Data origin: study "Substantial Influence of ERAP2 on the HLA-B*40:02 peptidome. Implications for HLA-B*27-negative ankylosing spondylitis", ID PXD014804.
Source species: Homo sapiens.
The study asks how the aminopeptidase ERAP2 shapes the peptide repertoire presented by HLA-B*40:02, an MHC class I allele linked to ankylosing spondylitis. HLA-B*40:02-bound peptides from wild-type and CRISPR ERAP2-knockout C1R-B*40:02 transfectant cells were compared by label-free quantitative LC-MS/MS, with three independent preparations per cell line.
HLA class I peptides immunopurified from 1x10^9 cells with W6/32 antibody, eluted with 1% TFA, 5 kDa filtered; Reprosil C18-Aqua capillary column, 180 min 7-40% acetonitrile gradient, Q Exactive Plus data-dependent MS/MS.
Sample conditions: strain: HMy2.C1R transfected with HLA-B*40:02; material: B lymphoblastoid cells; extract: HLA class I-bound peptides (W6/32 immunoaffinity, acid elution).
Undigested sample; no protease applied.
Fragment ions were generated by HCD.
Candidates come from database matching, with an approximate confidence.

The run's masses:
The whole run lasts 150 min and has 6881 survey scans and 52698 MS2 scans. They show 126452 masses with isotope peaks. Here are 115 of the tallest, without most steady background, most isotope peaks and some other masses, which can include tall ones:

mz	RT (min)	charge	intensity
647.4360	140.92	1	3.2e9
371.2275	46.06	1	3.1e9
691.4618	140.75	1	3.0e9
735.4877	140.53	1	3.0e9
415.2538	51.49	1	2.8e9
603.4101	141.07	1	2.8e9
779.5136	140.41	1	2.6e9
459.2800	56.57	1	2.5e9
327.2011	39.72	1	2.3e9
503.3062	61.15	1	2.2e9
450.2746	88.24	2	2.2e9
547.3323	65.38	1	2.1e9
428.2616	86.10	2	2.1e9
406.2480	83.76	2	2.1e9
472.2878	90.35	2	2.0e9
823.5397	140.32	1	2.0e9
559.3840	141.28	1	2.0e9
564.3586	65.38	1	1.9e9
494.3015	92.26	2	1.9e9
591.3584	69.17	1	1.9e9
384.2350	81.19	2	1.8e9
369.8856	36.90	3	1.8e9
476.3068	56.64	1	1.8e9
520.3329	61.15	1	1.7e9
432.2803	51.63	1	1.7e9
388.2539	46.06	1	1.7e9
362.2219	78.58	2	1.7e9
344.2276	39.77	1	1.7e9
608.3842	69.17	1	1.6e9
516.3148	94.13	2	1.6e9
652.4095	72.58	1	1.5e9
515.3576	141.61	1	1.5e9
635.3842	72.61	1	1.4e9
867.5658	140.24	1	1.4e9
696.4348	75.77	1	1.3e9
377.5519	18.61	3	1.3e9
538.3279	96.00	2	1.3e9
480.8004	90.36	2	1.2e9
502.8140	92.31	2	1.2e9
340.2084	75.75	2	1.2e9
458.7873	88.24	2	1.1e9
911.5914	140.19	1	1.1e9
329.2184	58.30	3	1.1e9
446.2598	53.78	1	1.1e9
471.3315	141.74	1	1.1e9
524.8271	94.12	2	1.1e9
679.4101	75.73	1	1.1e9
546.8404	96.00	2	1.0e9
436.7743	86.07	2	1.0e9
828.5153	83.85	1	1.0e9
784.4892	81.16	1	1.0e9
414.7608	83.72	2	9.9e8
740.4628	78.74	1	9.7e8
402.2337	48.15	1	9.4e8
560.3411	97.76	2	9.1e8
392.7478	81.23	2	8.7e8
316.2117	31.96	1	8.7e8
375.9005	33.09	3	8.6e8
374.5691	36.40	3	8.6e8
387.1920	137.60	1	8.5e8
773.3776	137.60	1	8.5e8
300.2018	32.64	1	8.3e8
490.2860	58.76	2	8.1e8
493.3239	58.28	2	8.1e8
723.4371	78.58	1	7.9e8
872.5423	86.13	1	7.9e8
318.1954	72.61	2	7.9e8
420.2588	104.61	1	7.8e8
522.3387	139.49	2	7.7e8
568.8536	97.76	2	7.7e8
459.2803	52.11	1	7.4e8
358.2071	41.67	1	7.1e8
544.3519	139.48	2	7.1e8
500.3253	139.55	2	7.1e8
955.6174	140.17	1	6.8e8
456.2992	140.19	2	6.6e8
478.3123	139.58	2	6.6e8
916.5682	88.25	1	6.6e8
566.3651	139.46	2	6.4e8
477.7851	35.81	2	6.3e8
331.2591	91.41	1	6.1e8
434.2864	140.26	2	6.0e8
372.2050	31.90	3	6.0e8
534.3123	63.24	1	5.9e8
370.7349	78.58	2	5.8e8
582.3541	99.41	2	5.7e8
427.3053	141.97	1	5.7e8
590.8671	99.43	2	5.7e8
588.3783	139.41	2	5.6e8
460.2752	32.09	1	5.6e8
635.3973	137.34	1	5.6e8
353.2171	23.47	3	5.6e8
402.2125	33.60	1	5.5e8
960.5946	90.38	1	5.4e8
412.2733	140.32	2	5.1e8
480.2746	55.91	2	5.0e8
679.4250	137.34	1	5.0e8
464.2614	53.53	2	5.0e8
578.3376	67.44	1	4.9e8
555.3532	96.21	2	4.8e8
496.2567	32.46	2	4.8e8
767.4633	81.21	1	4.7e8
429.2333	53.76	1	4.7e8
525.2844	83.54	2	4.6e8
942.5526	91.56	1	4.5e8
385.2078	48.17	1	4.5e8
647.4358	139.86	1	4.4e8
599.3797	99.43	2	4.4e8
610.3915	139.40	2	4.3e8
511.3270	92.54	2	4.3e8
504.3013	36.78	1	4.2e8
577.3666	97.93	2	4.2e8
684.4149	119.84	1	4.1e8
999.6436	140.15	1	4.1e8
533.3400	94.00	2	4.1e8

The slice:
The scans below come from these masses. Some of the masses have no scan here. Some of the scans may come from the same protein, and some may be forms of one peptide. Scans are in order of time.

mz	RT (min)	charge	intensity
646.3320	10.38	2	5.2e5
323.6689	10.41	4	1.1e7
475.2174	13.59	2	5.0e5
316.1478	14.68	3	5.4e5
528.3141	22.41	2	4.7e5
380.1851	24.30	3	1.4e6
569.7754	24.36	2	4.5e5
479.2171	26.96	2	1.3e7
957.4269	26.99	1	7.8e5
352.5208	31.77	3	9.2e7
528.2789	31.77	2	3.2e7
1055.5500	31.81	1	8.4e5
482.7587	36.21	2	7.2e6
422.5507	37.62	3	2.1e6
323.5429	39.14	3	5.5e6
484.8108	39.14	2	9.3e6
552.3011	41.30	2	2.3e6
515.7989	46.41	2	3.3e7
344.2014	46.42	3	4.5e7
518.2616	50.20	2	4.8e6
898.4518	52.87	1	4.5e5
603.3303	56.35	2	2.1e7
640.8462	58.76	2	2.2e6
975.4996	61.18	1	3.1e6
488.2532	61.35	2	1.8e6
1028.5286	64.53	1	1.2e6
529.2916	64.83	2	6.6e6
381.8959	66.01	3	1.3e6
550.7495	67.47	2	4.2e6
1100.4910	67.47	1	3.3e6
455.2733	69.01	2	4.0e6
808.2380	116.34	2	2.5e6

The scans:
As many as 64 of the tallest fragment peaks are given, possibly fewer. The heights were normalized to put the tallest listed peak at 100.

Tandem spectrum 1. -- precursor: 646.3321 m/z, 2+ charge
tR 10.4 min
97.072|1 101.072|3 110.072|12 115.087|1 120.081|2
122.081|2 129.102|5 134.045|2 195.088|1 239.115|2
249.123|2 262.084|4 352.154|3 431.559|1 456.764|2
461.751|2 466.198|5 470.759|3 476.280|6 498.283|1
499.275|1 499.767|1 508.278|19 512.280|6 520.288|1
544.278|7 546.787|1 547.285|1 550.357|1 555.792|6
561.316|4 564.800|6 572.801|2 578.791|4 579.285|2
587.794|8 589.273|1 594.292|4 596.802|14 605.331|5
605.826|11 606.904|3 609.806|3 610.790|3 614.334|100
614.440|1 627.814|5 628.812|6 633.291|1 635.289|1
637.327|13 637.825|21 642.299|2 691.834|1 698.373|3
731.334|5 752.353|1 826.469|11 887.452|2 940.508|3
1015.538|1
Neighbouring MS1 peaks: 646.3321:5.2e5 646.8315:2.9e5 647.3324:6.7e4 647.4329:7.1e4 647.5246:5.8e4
Fragment assignments:
352.154: y3 +M[+15.9949]SV
466.198: y4 +N
594.292: y5 +K
887.452: y7 +RH
1015.538: y8 +K
508.278: y8²⁺
572.801: y9²⁺ +E
561.316: b4
698.373: b5 +H
826.469: b6 +K
940.508: b7 +N
470.759: b7²⁺
544.278: b8²⁺ +M[+15.9949]
587.794: b9²⁺ +S
476.280: y8-CH4SO²⁺
499.275: y8-H2O²⁺
499.767: y8-NH3²⁺
461.751: b7-H2O²⁺
578.791: b9-H2O²⁺
579.285: b9-NH3²⁺
249.123: a2
614.334: prec-CH4SO²⁺
637.327: prec-H2O²⁺
637.825: prec-NH3²⁺
550.357: KRHK internal
110.072: immonium H
120.081: immonium F
Top hit: FEKRHKNM[+15.9949]SV
How sure: 99%
Not ruled out: none close
Source protein: Small ribosomal subunit protein uS17 (RPS11, P62280)

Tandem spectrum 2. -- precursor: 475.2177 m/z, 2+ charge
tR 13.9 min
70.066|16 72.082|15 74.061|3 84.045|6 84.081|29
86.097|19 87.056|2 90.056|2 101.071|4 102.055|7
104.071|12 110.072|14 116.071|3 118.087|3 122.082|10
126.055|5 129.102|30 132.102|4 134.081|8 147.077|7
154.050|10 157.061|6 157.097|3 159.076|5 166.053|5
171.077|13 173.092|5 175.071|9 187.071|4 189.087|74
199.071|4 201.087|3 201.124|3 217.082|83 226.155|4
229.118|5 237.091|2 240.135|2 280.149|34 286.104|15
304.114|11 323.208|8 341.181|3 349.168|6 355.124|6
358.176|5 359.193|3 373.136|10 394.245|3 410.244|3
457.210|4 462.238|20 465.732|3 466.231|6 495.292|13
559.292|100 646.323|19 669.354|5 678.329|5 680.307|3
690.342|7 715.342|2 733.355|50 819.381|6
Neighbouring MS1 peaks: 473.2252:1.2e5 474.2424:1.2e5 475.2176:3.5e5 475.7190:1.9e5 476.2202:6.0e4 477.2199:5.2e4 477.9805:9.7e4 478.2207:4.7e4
Fragment assignments:
166.053: y1 +M[+15.9949]
237.091: y2 +A
462.238: y4 +PK
559.292: y5 +P
280.149: y5²⁺
646.323: y6 +S
733.355: y7 +S
217.082: b2 +SE
304.114: b3 +S
173.092: y2-CH4SO
495.292: y5-CH4SO
669.354: y7-CH4SO
715.342: y7-H2O
358.176: y7-H2O²⁺
199.071: b2-H2O
286.104: b3-H2O
373.136: b4-H2O
189.087: a2
147.077: SS-CO internal
157.061: SS-H2O internal
175.071: SS internal
226.155: PK internal
323.208: PPK internal
394.245: PPKA internal
70.066: immonium P
84.045: immonium E-H2O
84.081: immonium K-NH3
102.055: immonium E
Top hit: SESSPPKAM[+15.9949]
How sure: 99%
Not ruled out: none close
Source protein: LIM domain and actin-binding protein 1 (LIMA1, Q9UHB6)

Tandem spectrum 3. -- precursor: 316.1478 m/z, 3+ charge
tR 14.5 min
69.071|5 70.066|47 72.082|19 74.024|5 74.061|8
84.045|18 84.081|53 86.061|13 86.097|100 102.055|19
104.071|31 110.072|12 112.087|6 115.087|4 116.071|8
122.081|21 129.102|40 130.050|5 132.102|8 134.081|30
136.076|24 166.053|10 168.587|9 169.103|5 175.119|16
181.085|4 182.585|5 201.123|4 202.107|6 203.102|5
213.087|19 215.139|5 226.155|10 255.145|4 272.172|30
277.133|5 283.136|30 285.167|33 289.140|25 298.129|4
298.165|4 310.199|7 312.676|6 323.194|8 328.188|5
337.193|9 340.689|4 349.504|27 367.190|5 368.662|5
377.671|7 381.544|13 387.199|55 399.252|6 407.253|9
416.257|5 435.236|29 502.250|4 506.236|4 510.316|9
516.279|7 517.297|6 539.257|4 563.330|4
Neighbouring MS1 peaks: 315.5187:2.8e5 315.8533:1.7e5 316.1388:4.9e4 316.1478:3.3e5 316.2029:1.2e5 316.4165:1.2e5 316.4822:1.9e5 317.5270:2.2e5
Fragment assignments:
166.053: y1 +M[+15.9949]
539.257: b5
84.045: immonium E-H2O
84.081: immonium K-NH3
86.097: immonium L/I
102.055: immonium E
110.072: immonium H
Top hit: KEGHSLEM[+15.9949]
How sure: 70%
Not ruled out: none close
Source protein: LIM domain and actin-binding protein 1 (LIMA1, Q9UHB6), if the peptide is right

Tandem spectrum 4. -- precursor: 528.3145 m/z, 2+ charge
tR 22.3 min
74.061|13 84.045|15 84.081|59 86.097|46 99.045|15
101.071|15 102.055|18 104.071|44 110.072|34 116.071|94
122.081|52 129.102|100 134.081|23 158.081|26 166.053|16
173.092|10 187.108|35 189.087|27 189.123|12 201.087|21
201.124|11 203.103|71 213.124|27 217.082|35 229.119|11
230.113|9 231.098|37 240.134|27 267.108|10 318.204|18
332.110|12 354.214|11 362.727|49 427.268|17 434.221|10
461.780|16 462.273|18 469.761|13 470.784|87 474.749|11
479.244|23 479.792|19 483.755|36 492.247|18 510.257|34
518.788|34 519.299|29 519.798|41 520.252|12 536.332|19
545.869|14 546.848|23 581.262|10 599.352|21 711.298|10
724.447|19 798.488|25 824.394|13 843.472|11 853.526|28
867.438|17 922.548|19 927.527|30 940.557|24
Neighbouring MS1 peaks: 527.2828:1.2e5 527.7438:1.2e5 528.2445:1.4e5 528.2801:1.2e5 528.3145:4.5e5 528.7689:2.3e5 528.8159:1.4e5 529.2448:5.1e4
Fragment assignments:
116.071: y1 +P
203.103: y2 +S
798.488: y7
927.527: y8 +E
853.526: b7
427.268: b7²⁺
940.557: b8 +S
470.784: b8²⁺
240.134: b2-H2O
922.548: b8-H2O
461.780: b8-H2O²⁺
462.273: b8-NH3²⁺
519.798: prec-NH3²⁺
74.061: immonium T
84.045: immonium E-H2O
84.081: immonium K-NH3
86.097: immonium L/I
102.055: immonium E
Top hit: KEKRPTISP
How sure: 98%
Not ruled out: none close
Source protein: Dual specificity protein phosphatase 16 (DUSP16, Q9BY84)

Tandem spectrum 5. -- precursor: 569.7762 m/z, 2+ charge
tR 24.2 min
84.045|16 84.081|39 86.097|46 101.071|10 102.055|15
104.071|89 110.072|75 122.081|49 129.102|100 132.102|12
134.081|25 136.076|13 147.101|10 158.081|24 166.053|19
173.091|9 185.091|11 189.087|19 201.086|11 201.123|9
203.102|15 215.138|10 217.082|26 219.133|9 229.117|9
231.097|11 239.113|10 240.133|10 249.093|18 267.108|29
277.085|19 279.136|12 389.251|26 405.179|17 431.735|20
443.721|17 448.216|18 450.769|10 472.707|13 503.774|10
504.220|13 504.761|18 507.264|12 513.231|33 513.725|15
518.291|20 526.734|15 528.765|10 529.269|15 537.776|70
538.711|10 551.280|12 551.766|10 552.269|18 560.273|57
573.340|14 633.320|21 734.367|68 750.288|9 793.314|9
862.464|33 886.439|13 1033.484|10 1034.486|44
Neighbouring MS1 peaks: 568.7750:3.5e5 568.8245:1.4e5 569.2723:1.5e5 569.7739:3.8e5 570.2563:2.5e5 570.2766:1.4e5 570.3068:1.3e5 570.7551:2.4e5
Fragment assignments:
132.102: y1 +L
389.251: y3 +TR
518.291: y4 +E
633.320: y5 +D
734.367: y6 +T
862.464: y7 +K
431.735: y7²⁺
277.085: b2 +M[+15.9949]E
405.179: b3 +K
750.288: b6 +TDE
504.220: b8²⁺ +TR
249.093: a2
537.776: prec-CH4SO²⁺
84.045: immonium E-H2O
84.081: immonium K-NH3
86.097: immonium L/I
102.055: immonium E
Top hit: M[+15.9949]EKTDETRL
How sure: 99%
Not ruled out: none close
Source protein: HMG box transcription factor BBX (BBX, Q8WY36)

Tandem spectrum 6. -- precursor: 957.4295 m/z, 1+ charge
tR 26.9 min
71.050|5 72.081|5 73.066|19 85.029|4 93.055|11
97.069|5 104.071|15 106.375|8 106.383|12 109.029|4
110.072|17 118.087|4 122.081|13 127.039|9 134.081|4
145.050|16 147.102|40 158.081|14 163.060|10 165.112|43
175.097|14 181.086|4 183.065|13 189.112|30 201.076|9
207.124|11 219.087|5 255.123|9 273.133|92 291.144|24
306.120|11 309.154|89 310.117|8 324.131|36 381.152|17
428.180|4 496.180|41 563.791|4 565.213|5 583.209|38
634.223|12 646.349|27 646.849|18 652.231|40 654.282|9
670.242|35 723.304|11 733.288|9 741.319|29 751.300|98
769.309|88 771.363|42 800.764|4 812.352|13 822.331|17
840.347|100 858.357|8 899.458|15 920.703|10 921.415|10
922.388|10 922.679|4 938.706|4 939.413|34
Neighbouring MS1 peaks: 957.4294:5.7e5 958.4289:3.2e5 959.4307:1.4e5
Fragment assignments:
118.087: y1 +V
771.363: y8
324.131: b3 +GEH
381.152: b4 +G
496.180: b5 +D
583.209: b6 +S
670.242: b7 +S
769.309: b8 +V
840.347: b9 +A
652.231: b7-H2O
751.300: b8-H2O
822.331: b9-H2O
741.319: a8
812.352: a9
939.413: prec-H2O
310.117: HGD internal
72.081: immonium V
110.072: immonium H
Top hit: GEHGDSSVAV
How sure: 99%
Not ruled out: none close
Source protein: L-lactate dehydrogenase B chain (LDHB, P07195)

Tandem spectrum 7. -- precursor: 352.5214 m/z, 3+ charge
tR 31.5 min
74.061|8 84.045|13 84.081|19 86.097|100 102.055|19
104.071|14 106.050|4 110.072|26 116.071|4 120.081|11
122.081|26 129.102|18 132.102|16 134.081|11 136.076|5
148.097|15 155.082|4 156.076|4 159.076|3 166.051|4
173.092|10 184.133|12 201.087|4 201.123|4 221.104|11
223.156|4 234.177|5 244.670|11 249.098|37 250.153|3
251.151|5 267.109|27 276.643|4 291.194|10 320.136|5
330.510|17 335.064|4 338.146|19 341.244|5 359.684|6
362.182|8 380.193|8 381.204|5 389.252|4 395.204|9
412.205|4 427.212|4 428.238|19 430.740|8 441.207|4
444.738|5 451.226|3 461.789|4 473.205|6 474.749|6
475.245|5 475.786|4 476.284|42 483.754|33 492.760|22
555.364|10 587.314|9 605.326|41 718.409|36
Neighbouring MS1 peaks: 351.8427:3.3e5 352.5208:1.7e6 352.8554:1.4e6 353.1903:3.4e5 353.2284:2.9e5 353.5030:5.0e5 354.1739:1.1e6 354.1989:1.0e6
Fragment assignments:
132.102: y1 +L
389.252: y3 +RT
476.284: y4 +S
605.326: y5 +E
718.409: y6 +I
428.238: y7²⁺ +H
492.760: y8²⁺ +E
201.087: b2 +AE
338.146: b3 +H
451.226: b4 +I
412.205: b7²⁺ +ESR
587.314: y5-H2O
483.754: y8-H2O²⁺
320.136: b3-H2O
173.092: a2
223.156: HI-CO internal
249.098: EH-H2O internal
251.151: HI internal
267.109: EH internal
362.182: EHI-H2O internal
380.193: EHI internal
74.061: immonium T
84.045: immonium E-H2O
86.097: immonium L/I
102.055: immonium E
110.072: immonium H
Top hit: AEHIESRTL
How sure: 99%
Not ruled out: none close
Source protein: Perilipin-2 (PLIN2, Q99541)

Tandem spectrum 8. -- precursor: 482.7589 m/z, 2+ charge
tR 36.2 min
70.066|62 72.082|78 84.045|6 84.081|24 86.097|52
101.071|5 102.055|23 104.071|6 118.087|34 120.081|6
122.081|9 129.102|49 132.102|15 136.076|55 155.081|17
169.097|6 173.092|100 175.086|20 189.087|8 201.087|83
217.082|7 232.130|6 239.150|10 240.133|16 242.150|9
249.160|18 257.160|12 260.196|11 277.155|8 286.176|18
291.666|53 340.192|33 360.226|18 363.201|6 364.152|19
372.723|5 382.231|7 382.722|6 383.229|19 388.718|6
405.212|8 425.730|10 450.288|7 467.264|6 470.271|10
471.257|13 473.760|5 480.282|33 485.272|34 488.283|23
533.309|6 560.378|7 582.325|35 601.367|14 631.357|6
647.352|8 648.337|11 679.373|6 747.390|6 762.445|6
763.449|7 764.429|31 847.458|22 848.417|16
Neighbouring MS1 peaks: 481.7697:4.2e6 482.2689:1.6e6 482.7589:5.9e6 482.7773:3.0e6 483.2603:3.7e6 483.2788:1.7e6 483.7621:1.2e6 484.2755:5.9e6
Fragment assignments:
118.087: y1 +V
232.130: y2 +N
360.226: y3 +K
488.283: y4 +Q
601.367: y5 +I
764.429: y6 +Y
382.722: y6²⁺
201.087: b2 +AE
364.152: b3 +Y
470.271: y4-H2O
471.257: y4-NH3
173.092: a2
473.760: prec-H2O²⁺
242.150: IQ internal
249.160: YI-CO internal
257.160: QK internal
277.155: YI internal
405.212: YIQ internal
533.309: YIQK internal
72.082: immonium V
84.045: immonium E-H2O
84.081: immonium K-NH3
86.097: immonium L/I
101.071: immonium Q
102.055: immonium E
136.076: immonium Y
Top hit: AEYIQKNV
How sure: 99%
Not ruled out: none close
Source protein: Proteasome subunit beta type-2 (PSMB2, P49721)
Likely co-fragmented peptide: KEQVPPPAV [z=2] - y3 286.176, y4 383.229, y5 480.282, b4 485.272, b5 582.325

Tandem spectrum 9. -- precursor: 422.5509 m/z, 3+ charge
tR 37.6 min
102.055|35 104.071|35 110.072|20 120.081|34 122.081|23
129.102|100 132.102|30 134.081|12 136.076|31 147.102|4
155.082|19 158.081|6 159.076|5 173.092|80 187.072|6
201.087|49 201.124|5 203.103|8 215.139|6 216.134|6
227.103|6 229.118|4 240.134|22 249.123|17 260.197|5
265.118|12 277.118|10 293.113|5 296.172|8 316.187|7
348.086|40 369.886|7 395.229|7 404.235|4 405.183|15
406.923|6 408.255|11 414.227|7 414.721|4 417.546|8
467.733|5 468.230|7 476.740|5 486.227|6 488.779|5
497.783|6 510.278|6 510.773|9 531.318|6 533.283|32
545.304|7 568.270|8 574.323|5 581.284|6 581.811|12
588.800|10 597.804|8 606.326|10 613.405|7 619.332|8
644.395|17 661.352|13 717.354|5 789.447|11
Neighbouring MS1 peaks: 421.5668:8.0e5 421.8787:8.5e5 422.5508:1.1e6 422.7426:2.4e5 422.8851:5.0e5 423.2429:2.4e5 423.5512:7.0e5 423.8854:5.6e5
Fragment assignments:
132.102: y1 +L
574.323: y5
661.352: y6 +S
789.447: y7 +K
395.229: y7²⁺
533.283: y9²⁺ +FE
597.804: y10²⁺ +E
201.087: b2 +AE
229.118: y2-NH3
588.800: y10-H2O²⁺
173.092: a2
102.055: immonium E
120.081: immonium F
Top hit: AEFEKSAKENL
How sure: 99%
Not ruled out: none close
Source protein: HMG box transcription factor BBX (BBX, Q8WY36)

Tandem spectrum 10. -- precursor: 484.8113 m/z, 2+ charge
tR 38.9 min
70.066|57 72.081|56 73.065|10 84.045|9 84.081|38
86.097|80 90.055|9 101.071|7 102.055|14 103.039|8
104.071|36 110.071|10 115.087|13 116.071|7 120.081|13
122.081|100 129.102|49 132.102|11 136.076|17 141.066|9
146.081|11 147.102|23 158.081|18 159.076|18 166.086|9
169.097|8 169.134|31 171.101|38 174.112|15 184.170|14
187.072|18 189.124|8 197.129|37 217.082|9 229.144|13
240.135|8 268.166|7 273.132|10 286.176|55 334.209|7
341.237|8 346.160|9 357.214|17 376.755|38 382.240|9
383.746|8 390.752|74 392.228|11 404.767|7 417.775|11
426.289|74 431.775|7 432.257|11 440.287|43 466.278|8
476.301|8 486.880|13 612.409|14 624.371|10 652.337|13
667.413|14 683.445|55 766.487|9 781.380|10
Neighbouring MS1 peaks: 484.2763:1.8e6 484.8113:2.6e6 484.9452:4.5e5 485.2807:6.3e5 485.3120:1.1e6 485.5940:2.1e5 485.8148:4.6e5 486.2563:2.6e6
Fragment assignments:
90.055: y1 +A
189.124: y2 +V
286.176: y3 +P
357.214: y4 +A
612.409: b5
683.445: b6 +A
390.752: b7²⁺ +P
440.287: b8²⁺ +V
268.166: y3-H2O
240.135: b2-H2O
382.240: b7-NH3²⁺
431.775: b8-NH3²⁺
476.301: prec-NH3²⁺
70.066: immonium P
72.081: immonium V
84.045: immonium E-H2O
84.081: immonium K-NH3
86.097: immonium L/I
102.055: immonium E
Top hit: KEKLIAPVA
How sure: 99%
Not ruled out: none close
Source protein: L-lactate dehydrogenase B chain (LDHB, P07195)

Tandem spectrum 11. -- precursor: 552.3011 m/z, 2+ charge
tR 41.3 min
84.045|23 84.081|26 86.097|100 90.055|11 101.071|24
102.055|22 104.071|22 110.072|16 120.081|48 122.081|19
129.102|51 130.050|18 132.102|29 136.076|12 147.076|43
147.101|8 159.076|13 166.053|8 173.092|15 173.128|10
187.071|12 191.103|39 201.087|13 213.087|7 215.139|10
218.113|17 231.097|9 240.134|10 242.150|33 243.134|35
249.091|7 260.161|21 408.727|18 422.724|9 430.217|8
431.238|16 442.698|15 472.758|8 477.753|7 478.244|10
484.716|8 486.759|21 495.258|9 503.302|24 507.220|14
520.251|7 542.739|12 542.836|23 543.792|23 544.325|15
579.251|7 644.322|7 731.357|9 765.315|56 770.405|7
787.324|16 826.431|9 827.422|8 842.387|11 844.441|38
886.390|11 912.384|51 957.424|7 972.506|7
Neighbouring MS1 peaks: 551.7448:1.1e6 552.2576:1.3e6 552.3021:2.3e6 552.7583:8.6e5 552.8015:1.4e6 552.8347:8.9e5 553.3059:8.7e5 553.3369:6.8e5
Fragment assignments:
132.102: y1 +L
260.161: y2 +Q
644.322: b5
731.357: b6 +S
844.441: b7 +I
422.724: b7²⁺
972.506: b8 +Q
486.759: b8²⁺
242.150: y2-H2O
243.134: y2-NH3
240.134: b2-H2O
826.431: b7-H2O
827.422: b7-NH3
477.753: b8-H2O²⁺
478.244: b8-NH3²⁺
543.792: prec-NH3²⁺
84.045: immonium E-H2O
84.081: immonium K-NH3
86.097: immonium L/I
101.071: immonium Q
102.055: immonium E
Top hit: KEKEESIQL
How sure: 99%
Not ruled out: none close
Source protein: Regulator of nonsense transcripts 2 (UPF2, Q9HAU5)

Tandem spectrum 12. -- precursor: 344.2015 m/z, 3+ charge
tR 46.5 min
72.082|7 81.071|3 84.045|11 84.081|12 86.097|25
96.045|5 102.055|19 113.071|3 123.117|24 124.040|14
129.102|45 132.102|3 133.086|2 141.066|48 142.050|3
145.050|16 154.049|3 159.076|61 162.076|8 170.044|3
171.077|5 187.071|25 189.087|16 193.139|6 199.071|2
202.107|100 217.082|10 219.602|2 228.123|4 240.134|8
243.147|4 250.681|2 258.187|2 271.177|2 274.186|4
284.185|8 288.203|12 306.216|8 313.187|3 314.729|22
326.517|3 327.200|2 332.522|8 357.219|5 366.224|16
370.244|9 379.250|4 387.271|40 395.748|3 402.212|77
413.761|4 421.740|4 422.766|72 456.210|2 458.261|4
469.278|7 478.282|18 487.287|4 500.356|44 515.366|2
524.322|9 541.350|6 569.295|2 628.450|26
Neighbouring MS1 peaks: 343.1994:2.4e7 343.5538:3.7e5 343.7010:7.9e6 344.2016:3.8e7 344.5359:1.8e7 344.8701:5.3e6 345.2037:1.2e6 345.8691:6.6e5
Fragment assignments:
132.102: y1 +L
288.203: y2 +R
387.271: y3 +V
500.356: y4 +L
250.681: y4²⁺
628.450: y5 +K
314.729: y5²⁺
379.250: y6²⁺ +E
422.766: y7²⁺ +S
487.287: y8²⁺ +E
187.071: b2 +GE
271.177: y2-NH3
370.244: y3-NH3
306.216: y5-NH3²⁺
413.761: y7-H2O²⁺
478.282: y8-H2O²⁺
159.076: a2
189.087: ES-CO internal
199.071: ES-H2O internal
217.082: ES internal
458.261: SEKL internal
72.082: immonium V
84.045: immonium E-H2O
84.081: immonium K-NH3
86.097: immonium L/I
102.055: immonium E
Top hit: GESEKLVRL
How sure: 99%
Not ruled out: none close
Source protein: Katanin p60 ATPase-containing subunit A-like 1 (KATNAL1, Q9BW62) (or a close relative)

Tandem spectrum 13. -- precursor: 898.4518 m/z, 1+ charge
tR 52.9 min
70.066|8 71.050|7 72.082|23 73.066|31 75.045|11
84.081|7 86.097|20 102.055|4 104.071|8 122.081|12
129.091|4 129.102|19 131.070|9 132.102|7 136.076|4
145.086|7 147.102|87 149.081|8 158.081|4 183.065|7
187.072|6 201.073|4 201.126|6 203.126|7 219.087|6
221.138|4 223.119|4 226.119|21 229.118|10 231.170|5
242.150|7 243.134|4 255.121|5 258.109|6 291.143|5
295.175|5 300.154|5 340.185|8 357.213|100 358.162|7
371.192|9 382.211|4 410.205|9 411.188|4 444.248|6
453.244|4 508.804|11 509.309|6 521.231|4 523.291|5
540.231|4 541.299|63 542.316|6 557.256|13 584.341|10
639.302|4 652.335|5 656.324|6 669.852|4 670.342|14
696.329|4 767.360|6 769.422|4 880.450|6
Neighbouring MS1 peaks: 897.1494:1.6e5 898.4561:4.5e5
Fragment assignments:
132.102: y1 +L
357.213: y3 +PQ
444.248: y4 +S
541.299: y5 +P
670.342: y6 +E
229.118: b2 +VE
358.162: b3 +E
639.302: b6 +PSP
767.360: b7 +Q
242.150: y2-H2O
523.291: y5-H2O
652.335: y6-H2O
201.126: a2
880.450: prec-H2O
226.119: PQ internal
410.205: PSPQ internal
411.188: EPSP internal
70.066: immonium P
72.082: immonium V
86.097: immonium L/I
102.055: immonium E
Top hit: VEEPSPQL
How sure: 99%
Not ruled out: none close
Source protein: Dual specificity mitogen-activated protein kinase kinase 6 (MAP2K6, P52564) (or a close relative)

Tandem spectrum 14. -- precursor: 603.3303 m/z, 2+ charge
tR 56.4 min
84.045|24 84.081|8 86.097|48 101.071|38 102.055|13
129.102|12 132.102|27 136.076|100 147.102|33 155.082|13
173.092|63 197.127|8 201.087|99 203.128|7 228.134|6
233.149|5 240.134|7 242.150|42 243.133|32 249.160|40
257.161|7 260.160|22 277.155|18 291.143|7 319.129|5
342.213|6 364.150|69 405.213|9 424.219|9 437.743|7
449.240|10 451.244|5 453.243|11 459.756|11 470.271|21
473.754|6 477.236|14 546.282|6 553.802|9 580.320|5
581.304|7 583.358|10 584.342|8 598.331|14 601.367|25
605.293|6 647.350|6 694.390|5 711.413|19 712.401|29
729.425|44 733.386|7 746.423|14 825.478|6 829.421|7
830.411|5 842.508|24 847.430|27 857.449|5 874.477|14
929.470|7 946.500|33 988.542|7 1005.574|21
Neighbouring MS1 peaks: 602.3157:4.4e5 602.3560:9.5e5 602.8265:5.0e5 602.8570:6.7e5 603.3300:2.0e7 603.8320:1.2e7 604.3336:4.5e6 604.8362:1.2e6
Against scan 8, the neutral mass is about 241.14 Da heavier. Shared peaks include scan 8's b2 and b3. Moved by the same mass: that scan's y3 to 601.367 (y5 here), y4 to 729.425 (y6 here), y5 to 842.508 (y7 here), y6 to 1005.574 (y8 here).
Fragment assignments:
132.102: y1 +L
260.160: y2 +Q
601.367: y5 +KNV
729.425: y6 +Q
842.508: y7 +I
1005.574: y8 +Y
201.087: b2 +AE
364.150: b3 +Y
477.236: b4 +I
605.293: b5 +Q
733.386: b6 +K
847.430: b7 +N
424.219: b7²⁺
946.500: b8 +V
473.754: b8²⁺
242.150: y2-H2O
243.133: y2-NH3
584.342: y5-NH3
712.401: y6-NH3
825.478: y7-NH3
988.542: y8-NH3
829.421: b7-H2O
830.411: b7-NH3
929.470: b8-NH3
173.092: a2
449.240: a4
228.134: VQ internal
249.160: YI-CO internal
257.161: QK internal
277.155: YI internal
342.213: KNV internal
405.213: YIQ internal
470.271: QKNV internal
84.045: immonium E-H2O
84.081: immonium K-NH3
86.097: immonium L/I
101.071: immonium Q
102.055: immonium E
136.076: immonium Y
Top hit: AEYIQKNVQL
How sure: 99%
Not ruled out: none close
Source protein: Proteasome subunit beta type-2 (PSMB2, P49721)

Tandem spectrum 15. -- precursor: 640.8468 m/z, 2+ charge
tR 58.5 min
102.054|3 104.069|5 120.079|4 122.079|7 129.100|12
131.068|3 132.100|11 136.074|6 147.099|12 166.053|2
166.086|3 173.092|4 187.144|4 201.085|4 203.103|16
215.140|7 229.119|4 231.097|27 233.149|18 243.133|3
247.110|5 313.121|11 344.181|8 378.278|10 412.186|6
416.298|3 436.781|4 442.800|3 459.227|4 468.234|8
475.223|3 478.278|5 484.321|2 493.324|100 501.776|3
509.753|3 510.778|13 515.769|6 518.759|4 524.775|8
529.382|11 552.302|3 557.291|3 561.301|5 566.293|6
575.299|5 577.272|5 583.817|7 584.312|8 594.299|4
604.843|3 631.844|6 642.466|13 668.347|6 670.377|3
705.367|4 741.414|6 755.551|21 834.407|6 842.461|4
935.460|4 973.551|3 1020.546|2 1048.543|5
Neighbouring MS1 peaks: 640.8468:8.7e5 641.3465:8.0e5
Fragment assignments:
132.100: y1 +L
233.149: y2 +T
577.272: b5
705.367: b6 +K
834.407: b7 +E
935.460: b8 +T
468.234: b8²⁺
1048.543: b9 +I
524.775: b9²⁺
575.299: b10²⁺ +T
215.140: y2-H2O
344.181: b6-H2O²⁺
459.227: b8-H2O²⁺
515.769: b9-H2O²⁺
566.293: b10-H2O²⁺
1020.546: a9
631.844: prec-H2O²⁺
102.054: immonium E
120.079: immonium F
Top hit: REGSFKETITL
How sure: 99%
Not ruled out: none close
Source protein: Integrator complex subunit 13 (INTS13, Q9NVM9)

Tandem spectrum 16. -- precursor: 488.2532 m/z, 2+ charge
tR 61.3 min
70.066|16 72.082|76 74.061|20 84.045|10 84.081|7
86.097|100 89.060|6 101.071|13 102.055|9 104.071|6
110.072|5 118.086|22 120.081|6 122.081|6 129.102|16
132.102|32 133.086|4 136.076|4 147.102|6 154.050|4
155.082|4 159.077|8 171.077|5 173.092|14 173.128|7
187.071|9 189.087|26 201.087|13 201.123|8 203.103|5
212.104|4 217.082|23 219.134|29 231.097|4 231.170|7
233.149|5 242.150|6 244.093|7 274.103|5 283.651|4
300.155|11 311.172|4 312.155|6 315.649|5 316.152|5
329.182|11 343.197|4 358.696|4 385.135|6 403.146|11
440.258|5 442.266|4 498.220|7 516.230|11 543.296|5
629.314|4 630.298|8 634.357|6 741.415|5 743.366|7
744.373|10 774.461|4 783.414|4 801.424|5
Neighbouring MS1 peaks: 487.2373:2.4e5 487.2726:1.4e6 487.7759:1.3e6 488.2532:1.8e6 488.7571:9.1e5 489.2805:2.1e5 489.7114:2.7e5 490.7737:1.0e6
Fragment assignments:
118.086: y1 +V
219.134: y2 +T
217.082: b2 +SE
274.103: b3 +G
403.146: b4 +E
516.230: b5 +I
629.314: b6 +I
201.123: y2-H2O
329.182: y3-H2O
442.266: y4-H2O
741.415: y7-H2O
385.135: b4-H2O
498.220: b5-H2O
189.087: a2
159.077: EG-CO internal
187.071: EG internal
242.150: IQ internal
300.155: GEI internal
343.197: IQT internal
72.082: immonium V
74.061: immonium T
84.045: immonium E-H2O
86.097: immonium L/I
101.071: immonium Q
102.055: immonium E
Top hit: SEGEIIQTV
How sure: 99%
Not ruled out: none close
Source protein: Protein SCAF11 (SCAF11, Q99590)

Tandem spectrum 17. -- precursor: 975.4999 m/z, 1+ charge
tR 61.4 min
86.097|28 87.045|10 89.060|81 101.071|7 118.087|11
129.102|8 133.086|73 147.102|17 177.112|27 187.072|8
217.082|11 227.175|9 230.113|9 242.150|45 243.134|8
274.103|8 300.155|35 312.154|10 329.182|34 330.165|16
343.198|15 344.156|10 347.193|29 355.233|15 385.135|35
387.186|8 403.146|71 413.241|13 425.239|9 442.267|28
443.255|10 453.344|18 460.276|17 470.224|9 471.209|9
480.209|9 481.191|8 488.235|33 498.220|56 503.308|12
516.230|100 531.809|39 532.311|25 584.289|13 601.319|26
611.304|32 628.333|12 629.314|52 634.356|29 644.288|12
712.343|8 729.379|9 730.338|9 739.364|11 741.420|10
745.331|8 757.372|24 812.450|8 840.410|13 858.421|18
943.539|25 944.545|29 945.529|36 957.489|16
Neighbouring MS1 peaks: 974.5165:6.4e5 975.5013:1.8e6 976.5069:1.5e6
Same neutral mass as scan 16, in a different charge state and at about the same time. The peaks in common include that scan's b2, b3, b4, b5, b6 and y1.
Fragment assignments:
118.087: y1 +V
347.193: y3 +QT
460.276: y4 +I
217.082: b2 +SE
274.103: b3 +G
403.146: b4 +E
516.230: b5 +I
629.314: b6 +I
757.372: b7 +Q
858.421: b8 +T
329.182: y3-H2O
442.267: y4-H2O
443.255: y4-NH3
741.420: y7-H2O
385.135: b4-H2O
498.220: b5-H2O
611.304: b6-H2O
739.364: b7-H2O
840.410: b8-H2O
488.235: a5
601.319: a6
729.379: a7
957.489: prec-H2O
187.072: EG internal
227.175: II internal
230.113: QT internal
242.150: IQ internal
243.134: EI internal
300.155: GEI internal
343.198: IQT internal
355.233: IIQ internal
413.241: GEII internal
86.097: immonium L/I
101.071: immonium Q
Top hit: SEGEIIQTV
How sure: 99%
Not ruled out: none close
Source protein: Protein SCAF11 (SCAF11, Q99590)

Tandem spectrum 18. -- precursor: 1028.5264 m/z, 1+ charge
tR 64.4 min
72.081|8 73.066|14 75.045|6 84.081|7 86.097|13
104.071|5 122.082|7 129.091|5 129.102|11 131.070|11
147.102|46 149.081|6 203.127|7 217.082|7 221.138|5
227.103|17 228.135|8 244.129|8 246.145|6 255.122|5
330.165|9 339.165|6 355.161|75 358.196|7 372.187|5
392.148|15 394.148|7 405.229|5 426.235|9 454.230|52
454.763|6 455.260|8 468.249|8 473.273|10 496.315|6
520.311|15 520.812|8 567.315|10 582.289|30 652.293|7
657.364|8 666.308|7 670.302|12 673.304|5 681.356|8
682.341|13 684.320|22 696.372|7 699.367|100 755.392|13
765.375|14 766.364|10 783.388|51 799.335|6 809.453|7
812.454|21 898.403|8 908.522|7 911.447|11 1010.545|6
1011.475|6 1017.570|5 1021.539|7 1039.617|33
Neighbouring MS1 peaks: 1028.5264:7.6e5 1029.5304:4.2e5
Fragment assignments:
246.145: y2 +QV
473.273: y4 +QV
699.367: y6 +PE
812.454: y7 +L
217.082: b2 +SE
330.165: b3 +L
684.320: b6 +PEQ
783.388: b7 +V
911.447: b8 +Q
228.135: y2-H2O
455.260: y4-H2O
681.356: y6-H2O
682.341: y6-NH3
666.308: b6-H2O
765.375: b7-H2O
766.364: b7-NH3
755.392: a7
355.161: PEQ internal
454.230: PEQV internal
468.249: LPEQ internal
582.289: PEQVQ internal
72.081: immonium V
86.097: immonium L/I
Top hit: SELPEQVQV
How sure: 85%
Not ruled out: SELPENLQV (10%)
More than one peptide fits the precursor and some of the fragments.
Source protein: Zinc finger protein 131 (ZNF131, P52739)

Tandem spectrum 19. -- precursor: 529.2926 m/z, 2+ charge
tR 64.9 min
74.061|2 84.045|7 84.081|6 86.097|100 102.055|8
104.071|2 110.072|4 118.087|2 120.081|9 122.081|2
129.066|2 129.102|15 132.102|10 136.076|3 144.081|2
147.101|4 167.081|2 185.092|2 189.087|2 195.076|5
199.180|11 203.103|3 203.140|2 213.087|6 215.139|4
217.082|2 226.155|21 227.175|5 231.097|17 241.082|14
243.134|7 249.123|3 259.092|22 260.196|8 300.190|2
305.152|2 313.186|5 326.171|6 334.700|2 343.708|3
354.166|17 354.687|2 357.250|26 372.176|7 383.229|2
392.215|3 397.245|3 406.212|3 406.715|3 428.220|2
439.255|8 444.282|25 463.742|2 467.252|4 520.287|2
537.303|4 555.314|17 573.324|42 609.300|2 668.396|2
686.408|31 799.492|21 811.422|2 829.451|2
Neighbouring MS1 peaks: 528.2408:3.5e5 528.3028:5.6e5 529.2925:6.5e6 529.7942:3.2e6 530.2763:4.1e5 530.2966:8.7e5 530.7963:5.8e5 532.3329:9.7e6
Fragment assignments:
132.102: y1 +L
260.196: y2 +K
357.250: y3 +P
444.282: y4 +S
573.324: y5 +E
686.408: y6 +I
343.708: y6²⁺
799.492: y7 +L
259.092: b2 +EE
372.176: b3 +L
463.742: b8²⁺
555.314: y5-H2O
668.396: y6-H2O
334.700: y6-H2O²⁺
241.082: b2-H2O
354.166: b3-H2O
467.252: b4-H2O
102.055: a1
231.097: a2
520.287: prec-H2O²⁺
167.081: SP-H2O internal
185.092: SP internal
189.087: ES-CO internal
199.180: LI-CO internal
215.139: EL-CO internal
217.082: ES internal
226.155: PK internal
227.175: LI internal
243.134: EL internal
313.186: SPK internal
84.045: immonium E-H2O
84.081: immonium K-NH3
86.097: immonium L/I
Top hit: EELIESPKL
How sure: 99%
Not ruled out: none close
Source protein: Protein SCAF11 (SCAF11, Q99590)

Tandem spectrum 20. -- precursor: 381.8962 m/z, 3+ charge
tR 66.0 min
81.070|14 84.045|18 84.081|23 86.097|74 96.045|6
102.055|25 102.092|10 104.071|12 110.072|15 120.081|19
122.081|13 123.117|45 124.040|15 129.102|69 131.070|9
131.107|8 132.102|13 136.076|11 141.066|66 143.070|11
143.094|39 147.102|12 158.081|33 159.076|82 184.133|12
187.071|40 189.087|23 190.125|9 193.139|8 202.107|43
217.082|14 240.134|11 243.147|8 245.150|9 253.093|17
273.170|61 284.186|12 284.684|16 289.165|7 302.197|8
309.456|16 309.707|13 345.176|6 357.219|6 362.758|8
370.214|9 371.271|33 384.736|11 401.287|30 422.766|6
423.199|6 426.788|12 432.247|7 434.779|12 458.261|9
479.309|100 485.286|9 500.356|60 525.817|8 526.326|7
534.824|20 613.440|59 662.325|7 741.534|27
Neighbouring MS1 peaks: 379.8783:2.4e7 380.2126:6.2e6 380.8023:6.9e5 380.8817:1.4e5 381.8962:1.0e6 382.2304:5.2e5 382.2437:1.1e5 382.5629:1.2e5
Compared with scan 12, this peptide measures about 113.08 Da heavier. Shared peaks include scan 12's b2 and y1. Shifted by that mass, divided by the ion's charge: that scan's y2 to 401.287 (y3 here), y3 to 500.356 (y4 here), y4 to 613.440 (y5 here), y5 to 741.534 (y6 here), y5²⁺ to 371.271 (y6²⁺ here).
Fragment assignments:
132.102: y1 +L
401.287: y3 +RL
500.356: y4 +V
613.440: y5 +L
741.534: y6 +K
371.271: y6²⁺
479.309: y8²⁺ +SE
187.071: b2 +GE
362.758: y6-NH3²⁺
426.788: y7-H2O²⁺
534.824: y9-H2O²⁺
159.076: a2
345.176: SEK internal
458.261: SEKL internal
84.045: immonium E-H2O
84.081: immonium K-NH3
86.097: immonium L/I
102.055: immonium E
Top hit: GESEKLVRLL
How sure: 99%
Not ruled out: none close
Source protein: Katanin p60 ATPase-containing subunit A-like 1 (KATNAL1, Q9BW62) (or a close relative)

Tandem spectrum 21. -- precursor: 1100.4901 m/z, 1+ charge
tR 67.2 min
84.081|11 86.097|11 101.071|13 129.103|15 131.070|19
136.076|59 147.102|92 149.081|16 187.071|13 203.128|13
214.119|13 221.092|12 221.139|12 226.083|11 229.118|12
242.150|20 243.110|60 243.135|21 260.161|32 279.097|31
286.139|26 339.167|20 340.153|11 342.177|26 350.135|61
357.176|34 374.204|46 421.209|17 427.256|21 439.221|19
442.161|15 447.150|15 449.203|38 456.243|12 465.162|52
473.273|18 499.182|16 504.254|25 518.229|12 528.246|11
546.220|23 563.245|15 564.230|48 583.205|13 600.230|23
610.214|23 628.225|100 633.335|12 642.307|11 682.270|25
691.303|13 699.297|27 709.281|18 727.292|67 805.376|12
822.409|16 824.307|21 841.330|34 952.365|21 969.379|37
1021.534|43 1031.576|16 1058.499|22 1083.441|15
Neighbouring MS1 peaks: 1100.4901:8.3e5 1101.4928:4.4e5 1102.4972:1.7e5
Fragment assignments:
260.161: y2 +QL
374.204: y3 +N
473.273: y4 +V
822.409: y7 +YGE
279.097: b2 +YD
442.161: b3 +Y
499.182: b4 +G
628.225: b5 +E
727.292: b6 +V
841.330: b7 +N
242.150: y2-H2O
456.243: y4-NH3
642.307: y6-NH3
805.376: y7-NH3
610.214: b5-H2O
709.281: b6-H2O
824.307: b7-NH3
952.365: b8-NH3
600.230: a5
699.297: a6
286.139: GEV internal
342.177: VNQ internal
350.135: YGE internal
449.203: YGEV internal
465.162: DYGE internal
86.097: immonium L/I
101.071: immonium Q
136.076: immonium Y
Top hit: YDYGEVNQL
How sure: 99%
Not ruled out: none close
Source protein: Sestrin-3 (SESN3, P58005) (or a close relative)

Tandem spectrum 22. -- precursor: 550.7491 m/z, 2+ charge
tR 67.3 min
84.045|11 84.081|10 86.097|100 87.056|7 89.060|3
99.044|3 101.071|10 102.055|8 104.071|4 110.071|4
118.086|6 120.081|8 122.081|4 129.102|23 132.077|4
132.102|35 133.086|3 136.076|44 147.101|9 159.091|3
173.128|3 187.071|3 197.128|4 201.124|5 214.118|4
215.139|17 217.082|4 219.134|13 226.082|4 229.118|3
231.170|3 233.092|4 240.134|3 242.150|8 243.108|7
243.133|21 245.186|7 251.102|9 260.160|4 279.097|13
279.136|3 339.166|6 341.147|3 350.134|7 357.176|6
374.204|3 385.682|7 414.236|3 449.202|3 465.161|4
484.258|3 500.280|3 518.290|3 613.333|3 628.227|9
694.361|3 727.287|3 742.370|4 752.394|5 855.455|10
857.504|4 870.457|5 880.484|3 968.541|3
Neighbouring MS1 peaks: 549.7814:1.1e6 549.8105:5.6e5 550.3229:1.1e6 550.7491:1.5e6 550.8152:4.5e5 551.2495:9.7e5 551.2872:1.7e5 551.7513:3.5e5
Same neutral mass as scan 21, at another charge and at about the same time. Shared peaks include that scan's b2, b5, b6, y2 and y3.
Fragment assignments:
132.102: y1 +L
260.160: y2 +Q
374.204: y3 +N
279.097: b2 +YD
628.227: b5 +YGE
727.287: b6 +V
242.150: y2-H2O
243.133: y2-NH3
357.176: y3-NH3
251.102: a2
187.071: GE internal
201.124: EV-CO internal
214.118: VN internal
229.118: EV internal
243.108: NQ internal
350.134: YGE internal
449.202: YGEV internal
465.161: DYGE internal
84.045: immonium E-H2O
86.097: immonium L/I
87.056: immonium N
101.071: immonium Q
102.055: immonium E
136.076: immonium Y
Top hit: YDYGEVNQL
How sure: 99%
Not ruled out: none close
Source protein: Sestrin-3 (SESN3, P58005) (or a close relative)

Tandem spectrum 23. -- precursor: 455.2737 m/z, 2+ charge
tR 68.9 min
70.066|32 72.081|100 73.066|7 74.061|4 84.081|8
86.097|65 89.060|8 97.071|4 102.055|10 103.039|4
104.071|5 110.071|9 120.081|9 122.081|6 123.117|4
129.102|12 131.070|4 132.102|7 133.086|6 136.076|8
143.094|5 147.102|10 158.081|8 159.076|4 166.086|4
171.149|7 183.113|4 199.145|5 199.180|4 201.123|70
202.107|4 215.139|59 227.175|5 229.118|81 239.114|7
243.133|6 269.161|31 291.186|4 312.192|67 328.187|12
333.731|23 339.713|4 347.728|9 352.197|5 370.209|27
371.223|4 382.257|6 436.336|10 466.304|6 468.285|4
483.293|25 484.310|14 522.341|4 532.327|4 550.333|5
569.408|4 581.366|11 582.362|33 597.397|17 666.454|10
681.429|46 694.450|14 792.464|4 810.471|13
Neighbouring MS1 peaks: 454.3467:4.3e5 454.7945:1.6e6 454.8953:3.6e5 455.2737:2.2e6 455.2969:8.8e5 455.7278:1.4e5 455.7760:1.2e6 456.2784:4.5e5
Fragment assignments:
132.102: y1 +L
269.161: y2 +H
370.209: y3 +T
483.293: y4 +I
582.362: y5 +V
681.429: y6 +V
810.471: y7 +E
229.118: b2 +VE
328.187: b3 +V
352.197: y3-H2O
792.464: y7-H2O
201.123: a2
171.149: VV-CO internal
199.145: VV internal
215.139: IT internal
239.114: TH internal
72.081: immonium V
74.061: immonium T
86.097: immonium L/I
102.055: immonium E
110.071: immonium H
Top hit: VEVVITHL
How sure: 99%
Not ruled out: none close
Source protein: Calcium-regulated heat-stable protein 1 (CARHSP1, Q9Y2V2)

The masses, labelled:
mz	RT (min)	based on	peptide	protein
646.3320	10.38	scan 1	FEKRHKNM[+15.9949]SV	RPS11
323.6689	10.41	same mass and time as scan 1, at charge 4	FEKRHKNM[+15.9949]SV	RPS11
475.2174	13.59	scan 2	SESSPPKAM[+15.9949]	LIMA1
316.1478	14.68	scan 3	KEGHSLEM[+15.9949] (uncertain)	LIMA1, if the peptide is right
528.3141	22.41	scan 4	KEKRPTISP	DUSP16
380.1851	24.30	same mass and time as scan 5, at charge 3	M[+15.9949]EKTDETRL	BBX
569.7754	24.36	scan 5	M[+15.9949]EKTDETRL	BBX
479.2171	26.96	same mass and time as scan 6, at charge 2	GEHGDSSVAV	LDHB
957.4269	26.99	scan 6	GEHGDSSVAV	LDHB
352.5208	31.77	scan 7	AEHIESRTL	PLIN2
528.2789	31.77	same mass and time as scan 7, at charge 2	AEHIESRTL	PLIN2
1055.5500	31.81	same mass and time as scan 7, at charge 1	AEHIESRTL	PLIN2
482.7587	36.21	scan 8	AEYIQKNV	PSMB2
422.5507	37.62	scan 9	AEFEKSAKENL	BBX
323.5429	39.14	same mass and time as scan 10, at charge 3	KEKLIAPVA	LDHB
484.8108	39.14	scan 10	KEKLIAPVA	LDHB
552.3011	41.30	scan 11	KEKEESIQL	UPF2
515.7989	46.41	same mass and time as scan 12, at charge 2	GESEKLVRL	KATNAL1 (or a close relative)
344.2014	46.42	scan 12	GESEKLVRL	KATNAL1 (or a close relative)
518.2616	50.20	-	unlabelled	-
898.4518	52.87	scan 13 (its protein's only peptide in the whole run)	VEEPSPQL	MAP2K6 (or a close relative) (rests on one peptide)
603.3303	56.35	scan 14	AEYIQKNVQL	PSMB2
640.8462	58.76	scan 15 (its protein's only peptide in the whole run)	REGSFKETITL	INTS13 (rests on one peptide)
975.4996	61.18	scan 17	SEGEIIQTV	SCAF11
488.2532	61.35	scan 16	SEGEIIQTV	SCAF11
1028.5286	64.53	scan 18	SELPEQVQV	ZNF131
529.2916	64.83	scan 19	EELIESPKL	SCAF11
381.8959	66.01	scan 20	GESEKLVRLL	KATNAL1 (or a close relative)
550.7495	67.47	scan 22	YDYGEVNQL	SESN3 (or a close relative)
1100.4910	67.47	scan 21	YDYGEVNQL	SESN3 (or a close relative)
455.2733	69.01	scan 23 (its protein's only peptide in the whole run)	VEVVITHL	CARHSP1 (rests on one peptide)
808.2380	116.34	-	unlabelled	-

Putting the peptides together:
- Scans 5 and 9: 2 peptides of HMG box transcription factor BBX (BBX, Q8WY36). These scans cover residues 342-350 and 354-364 of its 941 residues.
- Scans 6 and 10: 2 peptides of L-lactate dehydrogenase B chain (LDHB, P07195). These scans cover residues 5-13 and 192-201 of its 334 residues.
- Scans 8 and 14: 2 peptides of Proteasome subunit beta type-2 (PSMB2, P49721). These scans cover residues 57-66 of its 201 residues.
- Scans 12 and 20: 2 peptides of Katanin p60 ATPase-containing subunit A-like 1 (KATNAL1, Q9BW62). These scans cover residues 283-292 of its 490 residues. Each could also come from a close relative.
- Scans 16, 17 and 19: 2 peptides of Protein SCAF11 (SCAF11, Q99590). These scans cover residues 603-611 and 614-622 of its 1463 residues.